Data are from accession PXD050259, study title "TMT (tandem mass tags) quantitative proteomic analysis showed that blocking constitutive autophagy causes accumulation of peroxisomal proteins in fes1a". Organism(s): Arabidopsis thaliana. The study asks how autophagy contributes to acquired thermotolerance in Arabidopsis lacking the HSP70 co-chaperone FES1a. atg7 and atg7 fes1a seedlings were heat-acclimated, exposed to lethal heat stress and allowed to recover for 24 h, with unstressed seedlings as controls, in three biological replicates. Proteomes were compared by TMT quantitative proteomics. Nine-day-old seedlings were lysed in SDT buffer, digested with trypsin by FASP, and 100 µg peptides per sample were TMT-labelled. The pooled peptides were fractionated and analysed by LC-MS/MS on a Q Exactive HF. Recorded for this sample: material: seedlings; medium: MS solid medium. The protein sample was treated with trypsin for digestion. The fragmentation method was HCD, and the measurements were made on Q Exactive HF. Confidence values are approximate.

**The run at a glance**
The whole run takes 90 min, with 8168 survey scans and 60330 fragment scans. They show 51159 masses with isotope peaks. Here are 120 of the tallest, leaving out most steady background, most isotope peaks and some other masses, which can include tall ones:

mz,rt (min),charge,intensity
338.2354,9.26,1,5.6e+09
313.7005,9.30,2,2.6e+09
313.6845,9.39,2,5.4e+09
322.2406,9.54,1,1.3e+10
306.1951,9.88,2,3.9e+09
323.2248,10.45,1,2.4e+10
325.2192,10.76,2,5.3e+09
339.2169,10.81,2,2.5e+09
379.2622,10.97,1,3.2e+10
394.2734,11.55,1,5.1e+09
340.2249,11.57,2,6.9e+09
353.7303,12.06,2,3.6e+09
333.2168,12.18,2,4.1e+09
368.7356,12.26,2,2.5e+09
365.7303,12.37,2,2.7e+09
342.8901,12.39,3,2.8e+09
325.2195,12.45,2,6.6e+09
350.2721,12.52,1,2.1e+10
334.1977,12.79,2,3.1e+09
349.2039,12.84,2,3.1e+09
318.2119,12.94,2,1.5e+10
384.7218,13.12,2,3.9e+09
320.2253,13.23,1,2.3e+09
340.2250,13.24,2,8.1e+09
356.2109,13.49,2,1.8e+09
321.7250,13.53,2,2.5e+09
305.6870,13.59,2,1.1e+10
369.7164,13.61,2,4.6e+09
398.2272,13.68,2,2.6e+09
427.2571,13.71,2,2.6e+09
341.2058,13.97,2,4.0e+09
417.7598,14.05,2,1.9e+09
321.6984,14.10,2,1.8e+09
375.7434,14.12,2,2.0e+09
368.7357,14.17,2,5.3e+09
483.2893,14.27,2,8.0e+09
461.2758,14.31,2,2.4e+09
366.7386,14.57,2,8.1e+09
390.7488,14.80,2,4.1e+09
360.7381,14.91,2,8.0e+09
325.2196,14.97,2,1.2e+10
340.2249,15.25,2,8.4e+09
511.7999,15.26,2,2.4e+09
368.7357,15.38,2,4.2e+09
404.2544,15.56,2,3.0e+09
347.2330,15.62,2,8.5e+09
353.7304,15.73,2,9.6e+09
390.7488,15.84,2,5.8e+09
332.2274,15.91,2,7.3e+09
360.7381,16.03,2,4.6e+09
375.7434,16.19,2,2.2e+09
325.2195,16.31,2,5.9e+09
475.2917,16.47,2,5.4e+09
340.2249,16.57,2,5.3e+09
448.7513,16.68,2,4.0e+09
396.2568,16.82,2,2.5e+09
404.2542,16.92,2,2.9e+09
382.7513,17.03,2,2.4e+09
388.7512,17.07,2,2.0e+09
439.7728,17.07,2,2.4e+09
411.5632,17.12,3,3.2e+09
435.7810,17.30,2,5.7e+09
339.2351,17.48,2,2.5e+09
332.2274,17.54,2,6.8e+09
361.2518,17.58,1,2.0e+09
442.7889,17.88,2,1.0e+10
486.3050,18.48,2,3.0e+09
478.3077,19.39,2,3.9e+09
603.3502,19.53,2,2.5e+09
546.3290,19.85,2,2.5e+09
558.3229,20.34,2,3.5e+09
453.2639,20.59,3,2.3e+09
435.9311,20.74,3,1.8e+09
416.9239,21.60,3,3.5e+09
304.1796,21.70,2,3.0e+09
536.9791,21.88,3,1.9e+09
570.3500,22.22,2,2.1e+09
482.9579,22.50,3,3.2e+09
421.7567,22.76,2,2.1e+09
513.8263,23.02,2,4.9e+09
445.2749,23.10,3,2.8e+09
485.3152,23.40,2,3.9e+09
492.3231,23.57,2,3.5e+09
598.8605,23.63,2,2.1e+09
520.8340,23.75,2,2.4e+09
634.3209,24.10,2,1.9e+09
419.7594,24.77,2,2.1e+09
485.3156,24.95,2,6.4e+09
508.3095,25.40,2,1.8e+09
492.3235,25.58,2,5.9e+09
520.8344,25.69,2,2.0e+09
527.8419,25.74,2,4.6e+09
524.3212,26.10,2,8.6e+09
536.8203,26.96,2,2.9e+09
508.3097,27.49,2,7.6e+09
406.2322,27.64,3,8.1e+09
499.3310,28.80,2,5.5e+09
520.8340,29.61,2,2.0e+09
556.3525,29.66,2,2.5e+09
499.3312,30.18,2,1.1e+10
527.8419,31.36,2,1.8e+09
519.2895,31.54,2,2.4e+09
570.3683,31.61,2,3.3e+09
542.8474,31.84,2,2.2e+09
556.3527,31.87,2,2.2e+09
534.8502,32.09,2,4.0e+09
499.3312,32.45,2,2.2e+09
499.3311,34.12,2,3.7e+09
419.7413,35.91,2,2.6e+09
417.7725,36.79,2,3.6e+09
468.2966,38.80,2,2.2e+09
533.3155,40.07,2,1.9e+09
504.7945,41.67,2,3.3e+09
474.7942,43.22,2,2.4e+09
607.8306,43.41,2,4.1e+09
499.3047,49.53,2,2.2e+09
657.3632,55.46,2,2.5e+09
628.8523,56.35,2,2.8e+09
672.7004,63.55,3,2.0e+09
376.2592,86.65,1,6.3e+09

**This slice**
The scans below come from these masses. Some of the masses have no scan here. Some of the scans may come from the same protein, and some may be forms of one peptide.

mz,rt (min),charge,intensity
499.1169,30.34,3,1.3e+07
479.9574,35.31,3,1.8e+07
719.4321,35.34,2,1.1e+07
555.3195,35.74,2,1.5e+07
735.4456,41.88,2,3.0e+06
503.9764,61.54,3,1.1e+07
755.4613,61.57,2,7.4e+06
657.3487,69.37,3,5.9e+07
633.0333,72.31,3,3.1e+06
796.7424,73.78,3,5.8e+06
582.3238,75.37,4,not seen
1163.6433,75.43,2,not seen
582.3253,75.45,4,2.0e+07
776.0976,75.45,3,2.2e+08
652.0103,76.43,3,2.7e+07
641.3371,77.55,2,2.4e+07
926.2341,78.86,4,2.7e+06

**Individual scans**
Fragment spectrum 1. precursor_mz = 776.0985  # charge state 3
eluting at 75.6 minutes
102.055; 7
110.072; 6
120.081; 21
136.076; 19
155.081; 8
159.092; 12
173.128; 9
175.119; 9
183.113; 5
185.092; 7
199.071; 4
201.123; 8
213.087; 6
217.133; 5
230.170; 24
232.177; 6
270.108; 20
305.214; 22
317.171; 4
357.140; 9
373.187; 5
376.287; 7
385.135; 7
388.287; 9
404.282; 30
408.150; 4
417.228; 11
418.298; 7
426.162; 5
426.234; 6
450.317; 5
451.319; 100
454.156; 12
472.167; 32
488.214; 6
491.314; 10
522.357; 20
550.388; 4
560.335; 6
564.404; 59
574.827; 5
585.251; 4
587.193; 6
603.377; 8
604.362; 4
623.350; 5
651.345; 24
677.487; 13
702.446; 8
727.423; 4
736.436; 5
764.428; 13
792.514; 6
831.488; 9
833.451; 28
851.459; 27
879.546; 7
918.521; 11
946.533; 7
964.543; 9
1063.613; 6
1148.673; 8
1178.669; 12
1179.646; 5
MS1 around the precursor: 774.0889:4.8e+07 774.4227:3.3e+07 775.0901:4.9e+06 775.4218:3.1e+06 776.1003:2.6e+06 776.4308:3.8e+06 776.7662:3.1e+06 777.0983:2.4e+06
Assignment: [TMTpro]-VSC[Carbamidomethyl]LSIVDPGDSDIIK[TMTpro]
Estimated confidence: 99%
Source protein: Large ribosomal subunit protein eL30z (RPL30A, Q9C8F7) (or a close relative)
Identified fragments: 155.081: internal PG, 173.128: internal LS-CO, 183.113: internal LS-H2O, 185.092: internal DP-CO, 201.123: internal LS, 213.087: internal DP, 270.108: internal DPG, 305.214: whole tag, 357.140: internal PGDS, 376.287: a1, 385.135: internal DPGD, 404.282: b1, 451.319: y1, 472.167: internal PGDSD, 491.314: b2, 564.404: y2, 574.827: y8²⁺, 585.251: internal PGDSDI, 623.350: a3, 651.345: b3, 677.487: y3, 736.436: a4, 764.428: b4, 792.514: y4, 833.451: b5-H2O, 851.459: b5, 879.546: y5, 946.533: b6-H2O, 964.543: b6, 1063.613: b7

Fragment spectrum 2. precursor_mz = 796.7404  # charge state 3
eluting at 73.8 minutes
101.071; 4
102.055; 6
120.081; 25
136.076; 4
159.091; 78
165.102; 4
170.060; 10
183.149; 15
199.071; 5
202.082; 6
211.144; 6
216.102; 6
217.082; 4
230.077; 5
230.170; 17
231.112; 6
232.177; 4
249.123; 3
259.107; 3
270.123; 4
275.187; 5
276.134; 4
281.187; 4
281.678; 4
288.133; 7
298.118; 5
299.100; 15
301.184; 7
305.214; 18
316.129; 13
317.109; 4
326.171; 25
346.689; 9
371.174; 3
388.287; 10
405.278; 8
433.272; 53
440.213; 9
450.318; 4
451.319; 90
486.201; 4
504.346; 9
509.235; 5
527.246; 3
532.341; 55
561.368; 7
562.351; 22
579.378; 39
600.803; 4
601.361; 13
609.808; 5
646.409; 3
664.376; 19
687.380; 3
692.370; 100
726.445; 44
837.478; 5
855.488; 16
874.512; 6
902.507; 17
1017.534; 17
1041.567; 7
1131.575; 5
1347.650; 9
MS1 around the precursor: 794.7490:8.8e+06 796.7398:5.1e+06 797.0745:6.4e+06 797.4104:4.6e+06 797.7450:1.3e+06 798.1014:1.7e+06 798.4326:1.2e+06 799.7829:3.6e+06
Assignment: [TMTpro]-QVC[Carbamidomethyl]PLDNSEWEFQK[TMTpro]
Estimated confidence: 99%
Source protein: RING-box protein 1a (RBX1A, Q940X7)
Identified fragments: 101.071: imm Q, 102.055: imm E, 120.081: imm F, 159.091: imm W, 183.149: internal PL-CO, 199.071: internal SE-H2O, 202.082: internal NS, 211.144: internal PL, 217.082: internal SE, 230.077: internal DN, 276.134: internal FQ, 281.678: y2-NH3²⁺, 288.133: internal EW-CO, 298.118: internal EW-H2O, 299.100: internal DNS-H2O, 305.214: whole tag, 316.129: internal EW, 317.109: internal DNS, 326.171: internal PLD, 371.174: internal C[Carbamidomethyl]PL, 405.278: a1, 433.272: b1, 440.213: internal PLDN, 451.319: y1, 486.201: internal C[Carbamidomethyl]PLD, 504.346: a2, 527.246: internal PLDNS, 532.341: b2, 561.368: y2-H2O, 562.351: y2-NH3, 579.378: y2, 664.376: a3, 692.370: b3, 726.445: y3, 837.478: y4-H2O, 855.488: y4, 874.512: a5, 902.507: b5, 1017.534: b6, 1041.567: y5, 1131.575: b7, 1347.650: b9

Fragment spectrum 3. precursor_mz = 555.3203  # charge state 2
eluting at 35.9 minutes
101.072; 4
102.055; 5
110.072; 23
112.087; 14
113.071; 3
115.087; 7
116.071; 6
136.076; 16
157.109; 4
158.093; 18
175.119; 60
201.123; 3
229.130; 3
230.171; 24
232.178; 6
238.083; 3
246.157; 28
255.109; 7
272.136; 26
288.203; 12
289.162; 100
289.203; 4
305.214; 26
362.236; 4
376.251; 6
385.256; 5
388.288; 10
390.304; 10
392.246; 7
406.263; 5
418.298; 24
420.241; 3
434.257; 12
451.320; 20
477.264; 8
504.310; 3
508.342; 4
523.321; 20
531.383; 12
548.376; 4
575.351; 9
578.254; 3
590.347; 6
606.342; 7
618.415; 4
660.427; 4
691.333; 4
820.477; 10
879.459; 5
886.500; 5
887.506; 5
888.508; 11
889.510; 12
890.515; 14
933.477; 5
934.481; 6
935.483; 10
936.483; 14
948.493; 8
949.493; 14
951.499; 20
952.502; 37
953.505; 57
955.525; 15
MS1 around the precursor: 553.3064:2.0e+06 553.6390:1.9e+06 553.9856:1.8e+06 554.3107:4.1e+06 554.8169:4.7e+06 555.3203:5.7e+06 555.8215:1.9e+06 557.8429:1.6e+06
Assignment: [TMTpro]-LLSSDNR picked at isotope +1
Estimated confidence: 95%
Source protein: Uncharacterized protein (DL4070W, F4JKZ9)
Identified fragments: 112.087: imm R-NH3, 157.109: y1-H2O, 158.093: y1-NH3, 175.119: y1, 272.136: y2-NH3, 289.162: y2, 305.214: whole tag, 390.304: a1, 418.298: b1, 531.383: b2, 578.254: y5, 618.415: b3, 691.333: y6, 820.477: b5

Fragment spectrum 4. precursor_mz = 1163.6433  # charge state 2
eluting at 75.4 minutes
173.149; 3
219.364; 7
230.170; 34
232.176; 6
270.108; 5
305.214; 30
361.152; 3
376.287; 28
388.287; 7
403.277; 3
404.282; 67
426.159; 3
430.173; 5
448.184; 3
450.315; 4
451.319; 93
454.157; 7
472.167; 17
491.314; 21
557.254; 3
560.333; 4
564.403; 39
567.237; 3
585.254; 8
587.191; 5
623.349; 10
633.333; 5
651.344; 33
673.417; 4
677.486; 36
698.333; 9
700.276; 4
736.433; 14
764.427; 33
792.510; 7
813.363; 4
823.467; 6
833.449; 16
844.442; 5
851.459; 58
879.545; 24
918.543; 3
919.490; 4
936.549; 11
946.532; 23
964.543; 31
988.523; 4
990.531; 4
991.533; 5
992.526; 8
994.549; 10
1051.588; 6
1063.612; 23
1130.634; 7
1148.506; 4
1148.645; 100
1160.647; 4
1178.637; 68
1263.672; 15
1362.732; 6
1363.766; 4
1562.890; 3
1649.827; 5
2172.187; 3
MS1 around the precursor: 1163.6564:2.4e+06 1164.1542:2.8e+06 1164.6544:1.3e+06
The same neutral mass as scan 1, in a different charge state and at about the same time. The peaks in common include that scan's b5, b6, b7, y1, y2, y3, y4 and y5.
Assignment: [TMTpro]-VSC[Carbamidomethyl]LSIVDPGDSDIIK[TMTpro]
Estimated confidence: 99%
Source protein: Large ribosomal subunit protein eL30z (RPL30A, Q9C8F7) (or a close relative)
Identified fragments: 270.108: internal DPG, 305.214: whole tag, 361.152: internal SC[Carbamidomethyl]L, 376.287: a1, 404.282: b1, 448.184: internal SC[Carbamidomethyl]LS, 451.319: y1, 472.167: internal PGDSD, 491.314: b2, 564.403: y2, 585.254: internal PGDSDI, 623.349: a3, 633.333: b3-H2O, 651.344: b3, 677.486: y3, 736.433: a4, 764.427: b4, 792.510: y4, 823.467: a5, 833.449: b5-H2O, 851.459: b5, 879.545: y5, 936.549: a6, 946.532: b6-H2O, 964.543: b6, 1051.588: y7, 1063.612: b7, 1130.634: y8-H2O, 1148.645: y8, 1178.637: b8, 1263.672: y9, 1362.732: y10

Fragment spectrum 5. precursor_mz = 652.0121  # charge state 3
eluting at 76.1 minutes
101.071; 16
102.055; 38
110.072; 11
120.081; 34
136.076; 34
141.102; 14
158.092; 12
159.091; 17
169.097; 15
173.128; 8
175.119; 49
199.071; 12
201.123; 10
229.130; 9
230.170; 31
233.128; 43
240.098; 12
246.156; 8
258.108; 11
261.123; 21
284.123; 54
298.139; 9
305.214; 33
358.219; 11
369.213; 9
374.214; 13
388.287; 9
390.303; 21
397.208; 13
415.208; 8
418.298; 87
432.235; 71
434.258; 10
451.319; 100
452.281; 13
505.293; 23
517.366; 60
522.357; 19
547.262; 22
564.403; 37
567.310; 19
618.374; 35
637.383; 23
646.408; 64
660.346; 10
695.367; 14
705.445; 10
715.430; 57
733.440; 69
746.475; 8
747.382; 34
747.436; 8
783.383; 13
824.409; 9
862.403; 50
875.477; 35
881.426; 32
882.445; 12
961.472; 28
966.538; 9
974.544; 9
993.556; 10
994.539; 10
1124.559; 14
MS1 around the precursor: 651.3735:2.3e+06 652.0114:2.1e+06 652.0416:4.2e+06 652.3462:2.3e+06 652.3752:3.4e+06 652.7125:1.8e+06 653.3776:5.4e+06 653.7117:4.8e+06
Assignment: [TMTpro]-LVESPYVDSIDWAR
Estimated confidence: 99%
Source protein: 6-phosphogluconolactonase 3, chloroplastic (PGL3, Q84WW2)
Identified fragments: 102.055: imm E, 136.076: imm Y, 158.092: y1-NH3, 159.091: imm W, 173.128: internal SI-CO, 175.119: y1, 201.123: internal SI, 229.130: y2-NH3, 233.128: internal PY-CO, 246.156: y2, 261.123: internal PY, 305.214: whole tag, 390.303: a1, 415.208: y3-NH3, 418.298: b1, 432.235: y3, 517.366: b2, 547.262: y4, 646.408: b3, 660.346: y5, 705.445: a4, 715.430: b4-H2O, 733.440: b4, 747.382: y6, 862.403: y7, 961.472: y8, 993.556: b6

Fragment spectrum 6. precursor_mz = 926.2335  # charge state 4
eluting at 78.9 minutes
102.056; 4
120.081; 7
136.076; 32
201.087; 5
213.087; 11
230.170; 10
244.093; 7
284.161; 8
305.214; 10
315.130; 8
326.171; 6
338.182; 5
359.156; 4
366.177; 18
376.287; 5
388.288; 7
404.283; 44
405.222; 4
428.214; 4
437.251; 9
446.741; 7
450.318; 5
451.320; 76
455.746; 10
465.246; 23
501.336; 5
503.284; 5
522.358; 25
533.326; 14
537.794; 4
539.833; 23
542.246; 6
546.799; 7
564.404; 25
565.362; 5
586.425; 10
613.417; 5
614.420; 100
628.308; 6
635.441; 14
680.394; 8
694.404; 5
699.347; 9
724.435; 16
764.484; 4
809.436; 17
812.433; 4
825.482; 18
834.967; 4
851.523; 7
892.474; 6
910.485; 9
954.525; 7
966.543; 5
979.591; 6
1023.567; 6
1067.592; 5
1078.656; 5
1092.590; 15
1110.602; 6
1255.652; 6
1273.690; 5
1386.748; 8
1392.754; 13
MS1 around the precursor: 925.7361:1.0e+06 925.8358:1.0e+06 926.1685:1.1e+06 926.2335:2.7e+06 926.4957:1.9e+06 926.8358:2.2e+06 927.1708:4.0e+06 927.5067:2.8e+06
Assignment: [TMTpro]-VPIPPGNVYAINEALSAEAAADDYETC[Carbamidomethyl]LK[TMTpro] picked at isotope +2
Estimated confidence: 85%
Source protein: 6-phosphogluconolactonase 3, chloroplastic (PGL3, Q84WW2)
Identified fragments: 102.056: imm E, 136.076: imm Y, 201.087: internal EA, 244.093: internal NE, 305.214: whole tag, 315.130: internal NEA, 359.156: internal SAEA, 366.177: internal PPGN, 376.287: a1, 404.283: b1, 428.214: internal AINE, 451.320: y1, 465.246: internal PPGNV, 501.336: b2, 564.404: y2, 586.425: a3, 614.420: b3, 628.308: internal PPGNVY, 724.435: y3, 825.482: y4, 954.525: y5, 979.591: b7, 1078.656: b8

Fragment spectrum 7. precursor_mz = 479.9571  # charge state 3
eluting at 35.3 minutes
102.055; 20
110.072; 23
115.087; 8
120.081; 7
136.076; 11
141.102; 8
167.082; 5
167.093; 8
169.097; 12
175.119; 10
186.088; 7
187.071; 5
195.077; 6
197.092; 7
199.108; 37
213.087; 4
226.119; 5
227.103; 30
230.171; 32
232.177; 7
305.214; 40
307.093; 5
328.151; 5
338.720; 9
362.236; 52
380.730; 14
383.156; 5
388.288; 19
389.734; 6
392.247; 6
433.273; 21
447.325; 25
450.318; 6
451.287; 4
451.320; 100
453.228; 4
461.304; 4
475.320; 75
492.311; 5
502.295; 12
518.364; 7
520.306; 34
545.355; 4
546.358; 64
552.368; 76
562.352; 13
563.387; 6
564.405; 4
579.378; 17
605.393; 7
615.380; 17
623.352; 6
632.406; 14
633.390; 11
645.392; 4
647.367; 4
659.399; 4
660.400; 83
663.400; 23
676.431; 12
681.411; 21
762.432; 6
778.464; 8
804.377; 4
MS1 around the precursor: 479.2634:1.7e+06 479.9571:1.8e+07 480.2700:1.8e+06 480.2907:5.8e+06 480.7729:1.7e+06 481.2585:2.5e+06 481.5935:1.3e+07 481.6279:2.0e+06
Assignment: [TMTpro]-GIANPETK[TMTpro]
Estimated confidence: 99%
Source protein: Uncharacterized protein (DL4070W, F4JKZ9)
Identified fragments: 102.055: imm E, 186.088: internal AN, 199.108: internal PE-CO, 227.103: internal PE, 305.214: whole tag, 328.151: internal PET, 362.236: b1, 380.730: y4-H2O²⁺, 389.734: y4²⁺, 447.325: a2, 451.320: y1, 475.320: b2, 518.364: a3, 546.358: b3, 552.368: y2, 632.406: a4, 660.400: b4, 663.400: y3-H2O, 681.411: y3, 778.464: y4

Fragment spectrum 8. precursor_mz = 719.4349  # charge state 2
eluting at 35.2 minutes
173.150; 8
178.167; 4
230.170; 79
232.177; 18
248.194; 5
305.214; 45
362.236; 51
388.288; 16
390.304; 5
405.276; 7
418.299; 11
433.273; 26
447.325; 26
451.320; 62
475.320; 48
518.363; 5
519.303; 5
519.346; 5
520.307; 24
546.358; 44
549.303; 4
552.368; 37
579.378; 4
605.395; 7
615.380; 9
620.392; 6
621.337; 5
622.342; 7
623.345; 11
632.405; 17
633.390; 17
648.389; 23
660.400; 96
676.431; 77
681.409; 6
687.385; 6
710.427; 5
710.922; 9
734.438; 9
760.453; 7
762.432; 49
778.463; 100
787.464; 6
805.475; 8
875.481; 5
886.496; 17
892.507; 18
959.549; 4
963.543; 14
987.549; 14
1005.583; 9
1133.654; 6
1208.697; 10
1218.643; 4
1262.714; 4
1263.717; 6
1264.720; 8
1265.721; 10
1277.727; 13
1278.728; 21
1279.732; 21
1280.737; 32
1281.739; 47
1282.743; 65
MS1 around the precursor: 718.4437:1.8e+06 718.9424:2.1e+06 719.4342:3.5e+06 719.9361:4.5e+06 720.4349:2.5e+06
Same neutral mass as scan 7, in a different charge state and at about the same time. Shared peaks include scan 7's b1, b2, b3, b4, y1, y2, y3 and y4.
Assignment: [TMTpro]-GIANPETK[TMTpro]
Estimated confidence: 99%
Source protein: Uncharacterized protein (DL4070W, F4JKZ9)
Identified fragments: 305.214: whole tag, 362.236: b1, 447.325: a2, 451.320: y1, 475.320: b2, 518.363: a3, 546.358: b3, 552.368: y2, 632.405: a4, 660.400: b4, 681.409: y3, 710.427: precursor-H2O²⁺, 710.922: precursor-NH3²⁺, 760.453: y4-H2O, 778.463: y4, 875.481: y5-NH3, 886.496: b6, 892.507: y5, 959.549: a7, 963.543: y6, 987.549: b7

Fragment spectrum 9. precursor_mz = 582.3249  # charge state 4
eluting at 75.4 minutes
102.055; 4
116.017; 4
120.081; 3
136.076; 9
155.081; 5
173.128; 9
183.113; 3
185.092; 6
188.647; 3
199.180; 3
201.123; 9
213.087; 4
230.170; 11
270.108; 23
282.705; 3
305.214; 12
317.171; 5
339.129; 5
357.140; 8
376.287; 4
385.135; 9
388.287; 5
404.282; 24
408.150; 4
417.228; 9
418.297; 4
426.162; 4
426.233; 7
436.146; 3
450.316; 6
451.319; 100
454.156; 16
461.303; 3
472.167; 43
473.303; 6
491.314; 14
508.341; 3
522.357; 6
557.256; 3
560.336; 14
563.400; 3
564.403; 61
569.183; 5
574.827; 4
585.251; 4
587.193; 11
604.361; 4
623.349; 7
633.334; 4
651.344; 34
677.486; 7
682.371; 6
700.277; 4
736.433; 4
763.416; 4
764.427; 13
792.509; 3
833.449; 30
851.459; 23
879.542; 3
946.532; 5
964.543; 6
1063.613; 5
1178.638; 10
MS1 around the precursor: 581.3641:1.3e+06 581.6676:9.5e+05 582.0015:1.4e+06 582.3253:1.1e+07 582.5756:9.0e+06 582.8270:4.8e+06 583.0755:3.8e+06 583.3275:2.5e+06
Same neutral mass as scan 4, in a different charge state and at about the same time. Shared peaks include scan 4's b6, b7, b8, y1, y2, y3, y4 and y5.
Assignment: [TMTpro]-VSC[Carbamidomethyl]LSIVDPGDSDIIK[TMTpro]
Estimated confidence: 99%
Source protein: Large ribosomal subunit protein eL30z (RPL30A, Q9C8F7) (or a close relative)
Identified fragments: 155.081: internal PG, 173.128: internal LS-CO, 183.113: internal LS-H2O, 185.092: internal DP-CO, 201.123: internal LS, 213.087: internal DP, 270.108: internal DPG, 282.705: y2²⁺, 305.214: whole tag, 357.140: internal PGDS, 376.287: a1, 385.135: internal DPGD, 404.282: b1, 451.319: y1, 472.167: internal PGDSD, 473.303: b2-H2O, 491.314: b2, 564.403: y2, 574.827: y8²⁺, 585.251: internal PGDSDI, 623.349: a3, 633.334: b3-H2O, 651.344: b3, 677.486: y3, 736.433: a4, 764.427: b4, 792.509: y4, 833.449: b5-H2O, 851.459: b5, 879.542: y5, 946.532: b6-H2O, 964.543: b6, 1063.613: b7, 1178.638: b8

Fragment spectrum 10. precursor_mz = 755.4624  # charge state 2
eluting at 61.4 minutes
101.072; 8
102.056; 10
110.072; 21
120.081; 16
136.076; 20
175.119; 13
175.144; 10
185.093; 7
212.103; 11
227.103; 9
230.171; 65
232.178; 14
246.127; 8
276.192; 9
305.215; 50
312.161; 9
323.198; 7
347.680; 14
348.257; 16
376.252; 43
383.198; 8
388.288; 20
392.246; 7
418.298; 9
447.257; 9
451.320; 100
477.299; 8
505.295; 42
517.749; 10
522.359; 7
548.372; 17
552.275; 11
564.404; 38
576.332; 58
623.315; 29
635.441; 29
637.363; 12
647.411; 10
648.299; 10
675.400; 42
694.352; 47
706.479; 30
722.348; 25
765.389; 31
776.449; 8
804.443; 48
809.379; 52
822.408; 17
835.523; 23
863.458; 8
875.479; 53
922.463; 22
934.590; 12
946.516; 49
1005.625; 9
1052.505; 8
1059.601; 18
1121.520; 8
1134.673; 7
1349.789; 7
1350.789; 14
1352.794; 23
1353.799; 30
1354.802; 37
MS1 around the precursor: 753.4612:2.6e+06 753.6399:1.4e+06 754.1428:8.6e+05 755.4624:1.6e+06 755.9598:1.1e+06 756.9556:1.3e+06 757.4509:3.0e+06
Assignment: [TMTpro]-AEAVEAALK[TMTpro]
Estimated confidence: 99%
Source protein: 6-phosphogluconolactonase 3, chloroplastic (PGL3, Q84WW2)
Identified fragments: 102.056: imm E, 305.215: whole tag, 348.257: a1, 376.252: b1, 451.320: y1, 477.299: a2, 505.295: b2, 564.404: y2, 576.332: b3, 635.441: y3, 675.400: b4, 706.479: y4, 776.449: a5, 804.443: b5, 835.523: y5, 875.479: b6, 934.590: y6, 946.516: b7, 1005.625: y7, 1059.601: b8, 1134.673: y8

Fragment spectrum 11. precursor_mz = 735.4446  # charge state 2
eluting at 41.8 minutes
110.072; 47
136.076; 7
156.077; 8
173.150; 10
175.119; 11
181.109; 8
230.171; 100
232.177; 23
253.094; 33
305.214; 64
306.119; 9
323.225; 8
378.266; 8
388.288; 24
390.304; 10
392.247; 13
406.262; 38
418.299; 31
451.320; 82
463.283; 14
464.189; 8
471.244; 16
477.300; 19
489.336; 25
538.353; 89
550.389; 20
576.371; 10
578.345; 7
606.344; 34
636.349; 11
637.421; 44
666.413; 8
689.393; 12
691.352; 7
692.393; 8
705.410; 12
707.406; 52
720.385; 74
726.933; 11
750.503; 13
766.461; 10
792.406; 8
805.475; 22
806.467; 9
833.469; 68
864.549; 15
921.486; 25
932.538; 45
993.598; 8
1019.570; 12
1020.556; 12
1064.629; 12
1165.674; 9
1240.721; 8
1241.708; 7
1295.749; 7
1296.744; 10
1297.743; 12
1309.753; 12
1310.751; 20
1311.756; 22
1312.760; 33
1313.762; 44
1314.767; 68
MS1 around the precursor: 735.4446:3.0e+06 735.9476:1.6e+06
Assignment: [TMTpro]-TAENIVSK[TMTpro]
Estimated confidence: 99%
Source protein: Protein ACCUMULATION AND REPLICATION OF CHLOROPLASTS 6, chloroplastic (ARC6, Q9FIG9)
Identified fragments: 305.214: whole tag, 378.266: a1, 406.262: b1, 451.320: y1, 477.300: b2, 538.353: y2, 578.345: a3, 606.344: b3, 637.421: y3, 692.393: a4, 720.385: b4, 726.933: precursor-NH3²⁺, 750.503: y4, 805.475: a5, 833.469: b5, 864.549: y5, 932.538: b6, 993.598: y6, 1019.570: b7, 1064.629: y7

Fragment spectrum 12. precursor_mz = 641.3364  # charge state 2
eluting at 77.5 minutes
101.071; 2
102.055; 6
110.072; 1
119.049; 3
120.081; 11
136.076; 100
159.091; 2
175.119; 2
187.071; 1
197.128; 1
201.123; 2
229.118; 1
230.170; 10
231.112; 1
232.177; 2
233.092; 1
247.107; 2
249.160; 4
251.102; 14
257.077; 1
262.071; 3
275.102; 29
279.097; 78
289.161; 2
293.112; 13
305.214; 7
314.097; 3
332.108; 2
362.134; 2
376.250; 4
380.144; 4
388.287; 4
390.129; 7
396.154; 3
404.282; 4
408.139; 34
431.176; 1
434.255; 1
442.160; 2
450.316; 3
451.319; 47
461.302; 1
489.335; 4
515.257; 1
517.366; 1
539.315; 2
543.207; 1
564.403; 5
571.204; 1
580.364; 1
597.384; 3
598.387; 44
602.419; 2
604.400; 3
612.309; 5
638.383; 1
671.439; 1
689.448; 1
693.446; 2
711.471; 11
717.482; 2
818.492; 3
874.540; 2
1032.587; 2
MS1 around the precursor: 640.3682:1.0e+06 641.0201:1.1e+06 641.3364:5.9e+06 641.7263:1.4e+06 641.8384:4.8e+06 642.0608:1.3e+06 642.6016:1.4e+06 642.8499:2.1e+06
Assignment: [Acetyl]-SYDYLFK[TMTpro]
Estimated confidence: 99%
Source protein: Ras-related protein RABB1b (RABB1B, Q38922)
Identified fragments: 102.055: a1, 120.081: imm F, 136.076: imm Y, 251.102: internal YD-CO, 275.102: b2-H2O, 279.097: internal YD, 293.112: b2, 305.214: whole tag, 380.144: a3, 390.129: b3-H2O, 408.139: b3, 442.160: internal YDY, 451.319: y1, 543.207: a4, 571.204: b4, 598.387: y2, 711.471: y3, 874.540: y4

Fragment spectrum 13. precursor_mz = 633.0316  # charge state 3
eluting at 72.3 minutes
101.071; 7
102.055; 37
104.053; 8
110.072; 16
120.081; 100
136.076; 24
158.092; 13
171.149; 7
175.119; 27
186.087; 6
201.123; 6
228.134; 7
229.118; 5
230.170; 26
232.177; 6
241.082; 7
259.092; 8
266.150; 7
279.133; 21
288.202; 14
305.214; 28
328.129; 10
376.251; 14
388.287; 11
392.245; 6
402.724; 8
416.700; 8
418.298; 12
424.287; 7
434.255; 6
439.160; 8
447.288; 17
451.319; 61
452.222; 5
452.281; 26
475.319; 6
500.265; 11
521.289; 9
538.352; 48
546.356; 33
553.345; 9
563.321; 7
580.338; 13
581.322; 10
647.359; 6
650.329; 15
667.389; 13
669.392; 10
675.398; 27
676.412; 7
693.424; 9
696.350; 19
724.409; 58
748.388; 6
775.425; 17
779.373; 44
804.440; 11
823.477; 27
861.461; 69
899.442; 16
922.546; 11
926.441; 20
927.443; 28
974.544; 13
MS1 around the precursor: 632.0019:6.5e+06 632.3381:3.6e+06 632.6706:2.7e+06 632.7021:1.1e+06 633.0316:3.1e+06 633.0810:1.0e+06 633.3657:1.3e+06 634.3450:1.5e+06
Assignment: [TMTpro]-QLEESIEEIAK[TMTpro]
Estimated confidence: 90%
Source protein: Transmembrane protein (AN1_LOCUS2791, A0A654EF00)
Identified fragments: 101.071: imm Q, 102.055: imm E, 305.214: whole tag, 451.319: y1, 546.356: b2, 675.398: b3, 724.409: y10-NH3²⁺, 804.440: b4
Probable second peptide in the scan: [TMTpro]-SEEEFINAMSK[TMTpro] (3+), giving 521.289: b2, 538.352: y2, 650.329: b3, 669.392: y3, 779.373: b4, 926.441: b5

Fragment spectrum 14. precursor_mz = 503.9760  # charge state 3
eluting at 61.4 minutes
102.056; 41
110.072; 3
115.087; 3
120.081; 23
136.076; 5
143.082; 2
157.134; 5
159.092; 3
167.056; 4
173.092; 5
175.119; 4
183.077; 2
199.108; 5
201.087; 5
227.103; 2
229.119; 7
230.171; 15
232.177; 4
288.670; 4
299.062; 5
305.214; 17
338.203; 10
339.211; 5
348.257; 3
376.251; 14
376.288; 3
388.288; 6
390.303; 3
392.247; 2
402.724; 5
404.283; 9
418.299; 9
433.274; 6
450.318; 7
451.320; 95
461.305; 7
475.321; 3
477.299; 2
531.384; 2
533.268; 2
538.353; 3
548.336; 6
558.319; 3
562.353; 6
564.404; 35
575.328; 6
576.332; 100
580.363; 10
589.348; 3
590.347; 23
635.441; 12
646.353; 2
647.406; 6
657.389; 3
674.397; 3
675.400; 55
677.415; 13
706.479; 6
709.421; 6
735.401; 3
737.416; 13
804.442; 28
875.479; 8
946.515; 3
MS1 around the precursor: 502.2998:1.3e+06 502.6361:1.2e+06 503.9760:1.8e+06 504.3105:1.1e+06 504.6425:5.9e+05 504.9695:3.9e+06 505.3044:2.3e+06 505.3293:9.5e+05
The same neutral mass as scan 10, at another charge and at about the same time. Recurring here: that scan's b4, b5, b6, b7, y1, y2, y3 and y4.
Assignment: [TMTpro]-AEAVEAALK[TMTpro]
Estimated confidence: 99%
Source protein: 6-phosphogluconolactonase 3, chloroplastic (PGL3, Q84WW2)
Identified fragments: 102.056: imm E, 115.087: internal AA-CO, 143.082: internal AA, 173.092: internal EA-CO, 183.077: internal EA-H2O, 201.087: internal EA, 229.119: internal VE, 305.214: whole tag, 348.257: a1, 376.251: b1, 451.320: y1, 477.299: a2, 548.336: a3, 558.319: b3-H2O, 564.404: y2, 576.332: b3, 635.441: y3, 647.406: a4, 657.389: b4-H2O, 675.400: b4, 706.479: y4, 804.442: b5, 875.479: b6, 946.515: b7

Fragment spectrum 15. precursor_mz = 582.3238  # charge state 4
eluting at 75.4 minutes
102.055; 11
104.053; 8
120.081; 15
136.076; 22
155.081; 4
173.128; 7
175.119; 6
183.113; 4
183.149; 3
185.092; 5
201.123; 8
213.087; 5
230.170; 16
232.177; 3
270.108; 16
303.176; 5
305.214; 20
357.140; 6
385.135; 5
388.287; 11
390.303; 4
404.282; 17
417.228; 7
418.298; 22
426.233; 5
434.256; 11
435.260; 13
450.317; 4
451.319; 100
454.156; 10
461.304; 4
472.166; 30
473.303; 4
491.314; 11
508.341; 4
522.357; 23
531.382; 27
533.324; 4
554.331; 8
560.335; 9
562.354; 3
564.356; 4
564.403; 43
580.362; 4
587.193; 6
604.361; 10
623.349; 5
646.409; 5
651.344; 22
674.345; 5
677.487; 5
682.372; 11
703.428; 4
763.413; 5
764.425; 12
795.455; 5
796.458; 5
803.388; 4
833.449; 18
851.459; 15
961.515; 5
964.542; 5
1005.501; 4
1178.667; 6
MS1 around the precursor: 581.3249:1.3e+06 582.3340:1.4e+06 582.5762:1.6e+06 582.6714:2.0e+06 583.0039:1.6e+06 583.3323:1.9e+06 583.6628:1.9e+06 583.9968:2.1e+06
The same precursor as scan 9 and at about the same time. The peaks in common include that scan's b2, b3, b4, b5, b6, y1, y2 and y3.
Assignment: [TMTpro]-VSC[Carbamidomethyl]LSIVDPGDSDIIK[TMTpro]
Estimated confidence: 99%
Source protein: Large ribosomal subunit protein eL30z (RPL30A, Q9C8F7) (or a close relative)
Identified fragments: 270.108: internal DPG, 305.214: whole tag, 357.140: internal PGDS, 385.135: internal DPGD, 404.282: b1, 451.319: y1, 472.166: internal PGDSD, 473.303: b2-H2O, 491.314: b2, 564.403: y2, 623.349: a3, 651.344: b3, 677.487: y3, 764.425: b4, 833.449: b5-H2O, 851.459: b5, 964.542: b6

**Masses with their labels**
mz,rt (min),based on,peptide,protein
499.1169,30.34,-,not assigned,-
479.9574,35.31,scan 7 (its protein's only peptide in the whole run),[TMTpro]-GIANPETK[TMTpro],Uncharacterized protein (F4JKZ9) (rests on one peptide)
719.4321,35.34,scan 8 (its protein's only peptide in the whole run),[TMTpro]-GIANPETK[TMTpro],Uncharacterized protein (F4JKZ9) (rests on one peptide)
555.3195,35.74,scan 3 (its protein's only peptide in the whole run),[TMTpro]-LLSSDNR picked at isotope +1,Uncharacterized protein (F4JKZ9) (rests on one peptide)
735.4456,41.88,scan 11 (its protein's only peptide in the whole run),[TMTpro]-TAENIVSK[TMTpro],ARC6 (rests on one peptide)
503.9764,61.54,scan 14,[TMTpro]-AEAVEAALK[TMTpro],PGL3
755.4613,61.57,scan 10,[TMTpro]-AEAVEAALK[TMTpro],PGL3
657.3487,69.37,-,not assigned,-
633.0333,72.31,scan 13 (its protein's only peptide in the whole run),[TMTpro]-QLEESIEEIAK[TMTpro],Transmembrane protein (A0A654EF00) (rests on one peptide)
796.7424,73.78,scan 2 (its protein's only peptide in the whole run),[TMTpro]-QVC[Carbamidomethyl]PLDNSEWEFQK[TMTpro],RBX1A (rests on one peptide)
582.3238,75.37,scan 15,[TMTpro]-VSC[Carbamidomethyl]LSIVDPGDSDIIK[TMTpro],RPL30A (or a close relative)
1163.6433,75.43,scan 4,[TMTpro]-VSC[Carbamidomethyl]LSIVDPGDSDIIK[TMTpro],RPL30A (or a close relative)
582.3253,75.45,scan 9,[TMTpro]-VSC[Carbamidomethyl]LSIVDPGDSDIIK[TMTpro],RPL30A (or a close relative)
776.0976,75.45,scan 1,[TMTpro]-VSC[Carbamidomethyl]LSIVDPGDSDIIK[TMTpro],RPL30A (or a close relative)
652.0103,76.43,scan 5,[TMTpro]-LVESPYVDSIDWAR,PGL3
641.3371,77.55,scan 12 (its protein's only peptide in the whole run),[Acetyl]-SYDYLFK[TMTpro],RABB1B (rests on one peptide)
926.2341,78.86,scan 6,[TMTpro]-VPIPPGNVYAINEALSAEAAADDYETC[Carbamidomethyl]LK[TMTpro] picked at isotope +2,PGL3

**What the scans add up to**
- Scans 3, 7 and 8: 2 peptides of Uncharacterized protein (DL4070W, F4JKZ9). These scans cover residues 68-74 and 122-129 of its 289 residues.
- Scans 5, 6, 10 and 14: 3 peptides of 6-phosphogluconolactonase 3, chloroplastic (PGL3, Q84WW2). These scans cover residues 130-143, 174-202 and 288-296 of its 325 residues.